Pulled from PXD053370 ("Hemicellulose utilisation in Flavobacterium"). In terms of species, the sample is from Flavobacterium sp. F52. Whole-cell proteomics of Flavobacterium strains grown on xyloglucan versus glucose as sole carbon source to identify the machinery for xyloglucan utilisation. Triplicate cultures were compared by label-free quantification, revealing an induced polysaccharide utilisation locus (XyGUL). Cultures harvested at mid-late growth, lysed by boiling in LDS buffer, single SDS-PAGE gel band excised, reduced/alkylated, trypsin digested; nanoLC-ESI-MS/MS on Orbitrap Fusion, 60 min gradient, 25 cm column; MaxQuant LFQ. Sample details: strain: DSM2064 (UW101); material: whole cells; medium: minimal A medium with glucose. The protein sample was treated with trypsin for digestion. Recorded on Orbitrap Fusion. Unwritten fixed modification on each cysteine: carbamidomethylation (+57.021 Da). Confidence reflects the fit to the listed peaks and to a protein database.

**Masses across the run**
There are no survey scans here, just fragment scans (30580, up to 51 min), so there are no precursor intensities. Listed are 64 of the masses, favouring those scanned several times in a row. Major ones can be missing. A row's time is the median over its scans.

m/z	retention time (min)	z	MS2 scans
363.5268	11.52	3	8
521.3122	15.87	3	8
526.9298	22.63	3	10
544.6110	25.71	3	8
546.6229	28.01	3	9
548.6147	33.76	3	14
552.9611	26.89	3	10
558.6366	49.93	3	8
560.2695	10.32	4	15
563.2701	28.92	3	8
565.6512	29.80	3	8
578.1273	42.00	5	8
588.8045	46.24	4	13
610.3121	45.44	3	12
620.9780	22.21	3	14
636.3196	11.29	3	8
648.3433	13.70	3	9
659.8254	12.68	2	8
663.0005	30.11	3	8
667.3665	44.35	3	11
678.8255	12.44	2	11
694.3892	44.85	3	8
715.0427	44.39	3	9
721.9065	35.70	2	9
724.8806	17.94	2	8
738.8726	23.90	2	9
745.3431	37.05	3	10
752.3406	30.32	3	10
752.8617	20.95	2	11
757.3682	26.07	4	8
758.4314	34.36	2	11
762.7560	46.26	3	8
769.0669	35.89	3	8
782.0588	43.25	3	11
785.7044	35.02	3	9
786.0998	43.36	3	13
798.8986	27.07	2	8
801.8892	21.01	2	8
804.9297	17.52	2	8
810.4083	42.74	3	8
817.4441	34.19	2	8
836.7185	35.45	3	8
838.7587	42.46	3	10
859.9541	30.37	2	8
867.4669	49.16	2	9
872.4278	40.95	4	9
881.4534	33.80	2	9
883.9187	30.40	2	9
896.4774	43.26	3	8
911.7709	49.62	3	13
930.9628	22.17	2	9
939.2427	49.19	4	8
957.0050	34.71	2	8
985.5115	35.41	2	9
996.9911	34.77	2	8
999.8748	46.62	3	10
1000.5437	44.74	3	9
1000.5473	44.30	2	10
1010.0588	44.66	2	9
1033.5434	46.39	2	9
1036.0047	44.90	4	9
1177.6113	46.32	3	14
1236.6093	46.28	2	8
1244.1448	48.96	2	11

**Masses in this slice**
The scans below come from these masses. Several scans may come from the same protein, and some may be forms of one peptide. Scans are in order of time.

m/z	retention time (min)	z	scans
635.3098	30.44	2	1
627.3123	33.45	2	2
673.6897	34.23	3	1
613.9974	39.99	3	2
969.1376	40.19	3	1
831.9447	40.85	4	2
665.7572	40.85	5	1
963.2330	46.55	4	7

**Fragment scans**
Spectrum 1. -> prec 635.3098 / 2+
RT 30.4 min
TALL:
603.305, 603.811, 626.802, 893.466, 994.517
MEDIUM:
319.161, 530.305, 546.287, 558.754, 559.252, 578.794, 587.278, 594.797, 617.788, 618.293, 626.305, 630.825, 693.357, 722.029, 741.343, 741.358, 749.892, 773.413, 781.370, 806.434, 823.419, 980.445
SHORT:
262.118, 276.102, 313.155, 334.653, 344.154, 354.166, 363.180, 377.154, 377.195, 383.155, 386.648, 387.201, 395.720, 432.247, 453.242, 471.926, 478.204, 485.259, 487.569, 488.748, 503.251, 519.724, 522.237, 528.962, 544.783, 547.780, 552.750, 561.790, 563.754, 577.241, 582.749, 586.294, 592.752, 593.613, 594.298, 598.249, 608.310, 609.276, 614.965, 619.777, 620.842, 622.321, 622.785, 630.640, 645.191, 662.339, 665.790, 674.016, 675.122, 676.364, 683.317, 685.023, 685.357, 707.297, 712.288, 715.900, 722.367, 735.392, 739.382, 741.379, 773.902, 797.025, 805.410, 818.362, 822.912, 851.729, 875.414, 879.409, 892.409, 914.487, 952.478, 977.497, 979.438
Ion assignments: 994.517 [y9] | 893.466 [y8] | 626.802 [parent-NH3 2+] | 546.287 [y5] | 693.357 [y6] | 559.252 [b5-H2O] | 806.434 [y7] | 626.305 [parent-H2O 2+] | 319.161 [y3] | 977.497 [y9-NH3] | 432.247 [y4] | 377.154 [b3] | 561.790 [y10 2+] | 276.102 [b2] | 707.297 [b6-NH3]
Proposed peptide: M[Oxidation]QTSLFNIGDK, 99%
Protein: Thiazole synthase (thiG, A0ABY0L5B8, Flavobacterium anhuiense)

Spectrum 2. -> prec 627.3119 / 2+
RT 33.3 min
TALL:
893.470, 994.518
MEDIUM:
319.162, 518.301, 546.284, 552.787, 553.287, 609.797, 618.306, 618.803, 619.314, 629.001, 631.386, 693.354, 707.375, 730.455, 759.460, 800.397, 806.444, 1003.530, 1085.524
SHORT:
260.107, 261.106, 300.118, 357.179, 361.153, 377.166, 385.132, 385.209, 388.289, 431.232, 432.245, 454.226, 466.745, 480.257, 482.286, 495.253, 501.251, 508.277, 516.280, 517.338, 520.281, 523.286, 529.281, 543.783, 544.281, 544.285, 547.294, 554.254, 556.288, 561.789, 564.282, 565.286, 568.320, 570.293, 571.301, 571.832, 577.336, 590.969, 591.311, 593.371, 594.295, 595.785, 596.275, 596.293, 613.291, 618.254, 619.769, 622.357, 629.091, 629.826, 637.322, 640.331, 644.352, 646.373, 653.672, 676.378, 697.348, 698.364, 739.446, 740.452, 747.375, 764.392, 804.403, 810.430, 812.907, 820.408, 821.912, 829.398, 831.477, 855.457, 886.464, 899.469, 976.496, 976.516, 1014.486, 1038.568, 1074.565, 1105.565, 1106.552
Relative to scan 1, this peptide measures about 16.00 Da lighter. The peaks in common include scan 1's y3, y4, y5, y6, y7, y8, y9 and y10 2+. Shifted by that mass: that scan's b2 to 260.107, b3 to 361.153.
Ion assignments: 994.518 [y9] | 893.470 [y8] | 693.354 [y6] | 618.803 [parent-NH3 2+] | 553.287 [y10-NH3 2+] | 546.284 [y5] | 806.444 [y7] | 618.306 [parent-H2O 2+] | 552.787 [y10-H2O 2+] | 319.162 [y3] | 432.245 [y4] | 260.107 [b2] | 361.153 [b3] | 561.789 [y10 2+] | 1105.565 [y10-NH3] | 976.516 [y9-H2O]
Proposed peptide: MQTSLFNIGDK, 99%
Protein: Thiazole synthase (thiG, A0ABY0L5B8, Flavobacterium anhuiense)

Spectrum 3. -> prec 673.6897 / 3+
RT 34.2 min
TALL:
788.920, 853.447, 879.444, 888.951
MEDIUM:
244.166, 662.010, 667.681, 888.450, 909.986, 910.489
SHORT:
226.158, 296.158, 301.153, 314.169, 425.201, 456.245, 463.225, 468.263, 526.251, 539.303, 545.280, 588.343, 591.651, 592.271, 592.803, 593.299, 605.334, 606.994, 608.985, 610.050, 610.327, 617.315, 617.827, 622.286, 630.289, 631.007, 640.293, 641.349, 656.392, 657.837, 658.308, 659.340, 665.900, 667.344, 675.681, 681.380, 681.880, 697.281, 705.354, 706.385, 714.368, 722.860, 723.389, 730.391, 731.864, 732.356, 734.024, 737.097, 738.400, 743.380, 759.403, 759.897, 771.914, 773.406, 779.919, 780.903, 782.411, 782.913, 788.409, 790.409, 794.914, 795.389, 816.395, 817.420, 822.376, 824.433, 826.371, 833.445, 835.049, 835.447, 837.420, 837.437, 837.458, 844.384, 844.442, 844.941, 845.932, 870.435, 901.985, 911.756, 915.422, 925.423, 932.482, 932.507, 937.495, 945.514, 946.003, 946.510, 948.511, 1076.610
Ion assignments: 879.444 [b15-H2O 2+] | 888.951 [b15 2+ iso1] | 788.920 [y13 2+] | 853.447 [y14 2+] | 888.450 [b15 2+] | 910.489 [y15 2+ iso1] | 909.986 [y15 2+] | 244.166 [y2] | 667.681 [parent-H2O 3+] | 456.245 [y4] | 738.400 [y12 2+] | 593.299 [y5] | 606.994 [y15 3+] | 773.406 [b13-H2O 2+] | 945.514 [y16 2+] | 706.385 [y6] | 779.919 [y13-H2O 2+] | 844.941 [y14-NH3 2+] | 314.169 [b3] | 826.371 [b7-H2O] | 588.343 [y10 2+] | 948.511 [y8] | 681.880 [y11 2+ iso1] | 526.251 [b5-H2O] | 782.913 [b13 2+ iso1] | 817.420 [y7-H2O] | 1076.610 [y9] | 681.380 [y11 2+] | 782.411 [b13 2+] | 844.442 [y14-H2O 2+] | 425.201 [b4-H2O] | 640.293 [b6-H2O] | 658.308 [b6] | 296.158 [b3-H2O] | 844.384 [b7]
Proposed peptide: EALETNWVKLEIHPDPK, 99%
Protein: Thiazole synthase (thiG, A0ABY0L5B8, Flavobacterium anhuiense)

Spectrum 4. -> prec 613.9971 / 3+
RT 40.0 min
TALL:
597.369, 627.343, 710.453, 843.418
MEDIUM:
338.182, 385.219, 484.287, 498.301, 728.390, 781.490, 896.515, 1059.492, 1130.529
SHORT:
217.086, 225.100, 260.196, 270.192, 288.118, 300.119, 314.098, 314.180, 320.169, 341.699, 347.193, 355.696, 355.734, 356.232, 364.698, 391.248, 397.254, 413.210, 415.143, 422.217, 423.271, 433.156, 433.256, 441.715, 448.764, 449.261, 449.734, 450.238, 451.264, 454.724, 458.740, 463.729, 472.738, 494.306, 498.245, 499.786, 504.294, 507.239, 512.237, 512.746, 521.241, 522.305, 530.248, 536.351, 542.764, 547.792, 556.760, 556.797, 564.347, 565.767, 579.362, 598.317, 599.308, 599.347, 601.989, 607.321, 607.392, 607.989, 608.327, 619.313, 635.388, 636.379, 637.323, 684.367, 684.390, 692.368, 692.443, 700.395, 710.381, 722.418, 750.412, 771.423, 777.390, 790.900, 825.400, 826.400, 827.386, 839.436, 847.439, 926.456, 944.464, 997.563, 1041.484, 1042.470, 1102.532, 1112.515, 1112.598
Ion assignments: 597.369 [y5] | 627.343 [b5] | 843.418 [b7] | 710.453 [y6] | 781.490 [y7] | 484.287 [y4] | 498.301 [b4] | 896.515 [y8] | 728.390 [b6] | 1059.492 [b9] | 1130.529 [b10] | 385.219 [b3] | 338.182 [internal-LSH] | 710.381 [b6-H2O] | 521.241 [b9-H2O 2+] | 397.254 [y3] | 997.563 [y9] | 451.264 [internal-ILSH] | 599.347 [a5] | 608.327 [parent-NH3 3+] | 944.464 [b8] | 530.248 [b9 2+] | 463.729 [b8-H2O 2+] | 472.738 [b8 2+] | 556.760 [b10-H2O 2+] | 700.395 [a6] | 413.210 [b7-H2O 2+] | 926.456 [b8-H2O] | 607.989 [parent-H2O 3+] | 1041.484 [b9-H2O] | 355.696 [b6-H2O 2+] | 565.767 [b10 2+] | 433.156 [internal-TDTD] | 1112.598 [y10] | 579.362 [y5-H2O] | 260.196 [y2] | 825.400 [b7-H2O] | 1112.515 [b10-H2O] | 448.764 [y8 2+] | 607.321 [y11 2+] | 391.248 [y7 2+] | 320.169 [internal-LSH-H2O] | 364.698 [b6 2+] | 547.792 [y10-H2O 2+] | 556.797 [y10 2+] | 1042.470 [b9-NH3] | 847.439 [b15 2+] | 288.118 [internal-TDA] | 270.192 [b2] | 598.317 [y11-H2O 2+] | 355.734 [y6 2+] | 1102.532 [a10] | 777.390 [y14-NH3 2+] | 692.443 [y6-H2O] | 422.217 [b7 2+] | 790.900 [b14 2+]
Proposed peptide: RIDLETDTDAILSHLK, 99%
Protein: Thiazole synthase (thiG, A0ABY0L5B8, Flavobacterium anhuiense)

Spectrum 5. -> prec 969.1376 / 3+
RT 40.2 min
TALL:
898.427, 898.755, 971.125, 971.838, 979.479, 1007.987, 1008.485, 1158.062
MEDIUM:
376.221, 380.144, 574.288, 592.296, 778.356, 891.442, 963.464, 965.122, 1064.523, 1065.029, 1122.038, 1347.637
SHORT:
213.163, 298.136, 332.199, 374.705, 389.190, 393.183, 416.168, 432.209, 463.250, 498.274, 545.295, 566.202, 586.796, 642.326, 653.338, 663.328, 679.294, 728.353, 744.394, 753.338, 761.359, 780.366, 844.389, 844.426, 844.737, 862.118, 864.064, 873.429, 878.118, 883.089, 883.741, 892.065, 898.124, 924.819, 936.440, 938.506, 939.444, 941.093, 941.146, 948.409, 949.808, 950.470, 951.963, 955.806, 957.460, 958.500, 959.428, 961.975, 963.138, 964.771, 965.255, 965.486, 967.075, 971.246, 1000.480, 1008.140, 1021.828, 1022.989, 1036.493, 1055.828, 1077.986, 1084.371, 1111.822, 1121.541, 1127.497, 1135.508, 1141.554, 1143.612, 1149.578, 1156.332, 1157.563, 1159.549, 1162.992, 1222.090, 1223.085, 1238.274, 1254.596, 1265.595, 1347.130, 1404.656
Ion assignments: 1008.485 [y17 2+ iso1] | 1007.987 [y17 2+] | 979.479 [y16 2+] | 592.296 [b5] | 1065.029 [y18 2+ iso1] | 891.442 [b8] | 1347.637 [y23 2+ iso1] | 574.288 [b5-H2O] | 963.464 [y8] | 380.144 [internal-YSE] | 778.356 [b7] | 1122.038 [y19 2+] | 1064.523 [y18 2+] | 376.221 [b3] | 653.338 [y11 2+] | 663.328 [b6] | 1265.595 [y22 2+] | 1157.563 [y20 2+] | 1347.130 [y23 2+] | 873.429 [b8-H2O] | 963.138 [parent-H2O 3+] | 1222.090 [y21 2+] | 463.250 [b4] | 213.163 [b2] | 1141.554 [b20-NH3 2+]
Proposed peptide: VIYSEADLGPQTYYVDKQDIMMGLR, 90%

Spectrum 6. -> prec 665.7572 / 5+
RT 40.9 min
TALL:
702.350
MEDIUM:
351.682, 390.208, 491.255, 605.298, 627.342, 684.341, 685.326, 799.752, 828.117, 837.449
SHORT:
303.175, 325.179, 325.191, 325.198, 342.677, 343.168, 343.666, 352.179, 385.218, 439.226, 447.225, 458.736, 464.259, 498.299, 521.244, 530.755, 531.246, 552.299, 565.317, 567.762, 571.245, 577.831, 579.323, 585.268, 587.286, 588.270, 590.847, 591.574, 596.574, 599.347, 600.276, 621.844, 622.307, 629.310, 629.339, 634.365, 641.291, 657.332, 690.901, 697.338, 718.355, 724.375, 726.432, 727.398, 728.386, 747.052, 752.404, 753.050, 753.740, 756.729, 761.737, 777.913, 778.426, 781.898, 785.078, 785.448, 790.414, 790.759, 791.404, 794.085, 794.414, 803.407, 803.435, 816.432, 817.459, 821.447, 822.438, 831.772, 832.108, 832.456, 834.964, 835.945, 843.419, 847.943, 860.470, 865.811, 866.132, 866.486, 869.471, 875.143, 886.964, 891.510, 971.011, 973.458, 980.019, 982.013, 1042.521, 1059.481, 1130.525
Against scan 4, this peptide measures about 1484.78 Da heavier. The peaks in common include that scan's b3, b4, b5, b6, b7, b9 and b10.
Ion assignments: 702.350 [y7] | 837.449 [b22 3+] | 799.752 [b21 3+] | 605.298 [y6] | 685.326 [y7-NH3] | 491.255 [y5] | 351.682 [y7 2+] | 390.208 [y4] | 828.117 [y23 3+] | 627.342 [b5] | 684.341 [y7-H2O] | 875.143 [b23 3+] | 588.270 [y6-NH3] | 498.299 [b4] | 843.419 [b7] | 343.168 [y7-NH3 2+] | 728.386 [b6] | 385.218 [b3] | 971.011 [b17-H2O 2+] | 303.175 [y3] | 761.737 [b20 3+] | 1059.481 [b9] | 781.898 [b14-H2O 2+] | 521.244 [b9-H2O 2+] | 587.286 [y6-H2O] | 439.226 [internal-PNIN] | 1130.525 [b10] | 342.677 [y7-H2O 2+] | 980.019 [b17 2+] | 752.404 [y14 2+] | 599.347 [a5] | 622.307 [b11 2+]
Proposed peptide: RIDLETDTDAILSHLKHPNINLLPNTSGAR, 99%
Protein: Thiazole synthase (thiG, A0ABY0L5B8, Flavobacterium anhuiense)

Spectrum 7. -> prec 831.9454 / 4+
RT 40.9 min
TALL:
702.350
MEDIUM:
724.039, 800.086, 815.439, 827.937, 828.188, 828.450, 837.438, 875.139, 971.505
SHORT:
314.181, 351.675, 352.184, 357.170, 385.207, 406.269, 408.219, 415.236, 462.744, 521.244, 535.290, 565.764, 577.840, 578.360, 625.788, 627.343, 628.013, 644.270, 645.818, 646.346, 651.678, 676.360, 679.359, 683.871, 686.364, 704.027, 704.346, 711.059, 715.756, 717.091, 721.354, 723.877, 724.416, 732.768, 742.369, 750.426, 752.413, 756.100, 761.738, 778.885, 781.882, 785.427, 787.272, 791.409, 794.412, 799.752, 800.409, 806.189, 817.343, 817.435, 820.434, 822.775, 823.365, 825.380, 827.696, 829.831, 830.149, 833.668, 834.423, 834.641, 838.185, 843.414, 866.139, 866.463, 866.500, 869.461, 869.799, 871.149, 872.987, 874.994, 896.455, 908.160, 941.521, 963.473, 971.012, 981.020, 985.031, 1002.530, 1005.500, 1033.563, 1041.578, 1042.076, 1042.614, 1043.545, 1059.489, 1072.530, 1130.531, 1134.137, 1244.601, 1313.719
The same neutral mass as scan 6, at another charge and at about the same time. The peaks in common include that scan's b10, b20 3+, b21 3+, b22 3+, b23 3+, y7, y7 2+ and y14 2+.
Ion assignments: 702.350 [y7] | 875.139 [b23 3+] | 837.438 [b22 3+] | 971.505 [b17-NH3 2+] | 815.439 [y8] | 800.086 [b21 3+ iso1] | 724.039 [b19 3+] | 985.031 [y18 2+] | 756.100 [y21 3+] | 941.521 [y17 2+] | 683.871 [y13 2+] | 1042.076 [y19 2+ iso1] | 761.738 [b20 3+] | 799.752 [b21 3+] | 627.343 [b5] | 752.413 [y14 2+] | 843.414 [b7] | 971.012 [b17-H2O 2+] | 351.675 [y7 2+] | 565.764 [b10 2+] | 827.696 [parent-NH3 4+] | 1130.531 [b10] | 1041.578 [y19 2+] | 628.013 [y17 3+] | 1059.489 [b9] | 866.463 [y24 3+] | 521.244 [b9-H2O 2+] | 781.882 [b14-H2O 2+] | 408.219 [y8 2+] | 314.181 [b5 2+] | 872.987 [y16 2+]
Proposed peptide: RIDLETDTDAILSHLKHPNINLLPNTSGAR, 99%
Protein: Thiazole synthase (thiG, A0ABY0L5B8, Flavobacterium anhuiense)

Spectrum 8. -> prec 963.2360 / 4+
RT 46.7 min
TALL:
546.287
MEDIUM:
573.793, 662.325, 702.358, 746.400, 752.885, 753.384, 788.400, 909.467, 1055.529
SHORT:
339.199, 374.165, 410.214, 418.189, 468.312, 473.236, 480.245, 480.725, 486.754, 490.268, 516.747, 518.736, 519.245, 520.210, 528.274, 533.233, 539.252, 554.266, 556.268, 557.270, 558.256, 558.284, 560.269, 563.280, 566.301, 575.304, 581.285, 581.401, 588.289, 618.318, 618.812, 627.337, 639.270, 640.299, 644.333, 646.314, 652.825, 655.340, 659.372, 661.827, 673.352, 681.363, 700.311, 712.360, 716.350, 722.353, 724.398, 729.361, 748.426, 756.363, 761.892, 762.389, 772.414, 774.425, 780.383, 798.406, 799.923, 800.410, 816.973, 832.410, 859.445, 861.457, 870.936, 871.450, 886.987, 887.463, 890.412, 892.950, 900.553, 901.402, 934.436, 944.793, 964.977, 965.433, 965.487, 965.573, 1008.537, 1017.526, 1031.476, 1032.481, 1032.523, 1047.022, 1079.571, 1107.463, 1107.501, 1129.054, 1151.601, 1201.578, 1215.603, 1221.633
Ion assignments: no ion series assigned
Proposed peptide: no reliable match

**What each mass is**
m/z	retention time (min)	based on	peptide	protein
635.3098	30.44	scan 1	M[Oxidation]QTSLFNIGDK	thiG
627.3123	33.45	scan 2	MQTSLFNIGDK	thiG
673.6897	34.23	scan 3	EALETNWVKLEIHPDPK	thiG
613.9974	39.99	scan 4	RIDLETDTDAILSHLK	thiG
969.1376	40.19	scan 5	VIYSEADLGPQTYYVDKQDIMMGLR	-
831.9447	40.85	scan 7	RIDLETDTDAILSHLKHPNINLLPNTSGAR	thiG
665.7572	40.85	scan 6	RIDLETDTDAILSHLKHPNINLLPNTSGAR	thiG
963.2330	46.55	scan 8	unassigned	-

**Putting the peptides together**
- Scans 1, 2, 3, 4, 6 and 7: 4 peptides of Thiazole synthase (thiG, A0ABY0L5B8, Flavobacterium anhuiense). These scans cover residues 1-11, 48-77 and 91-107 of its 258 residues.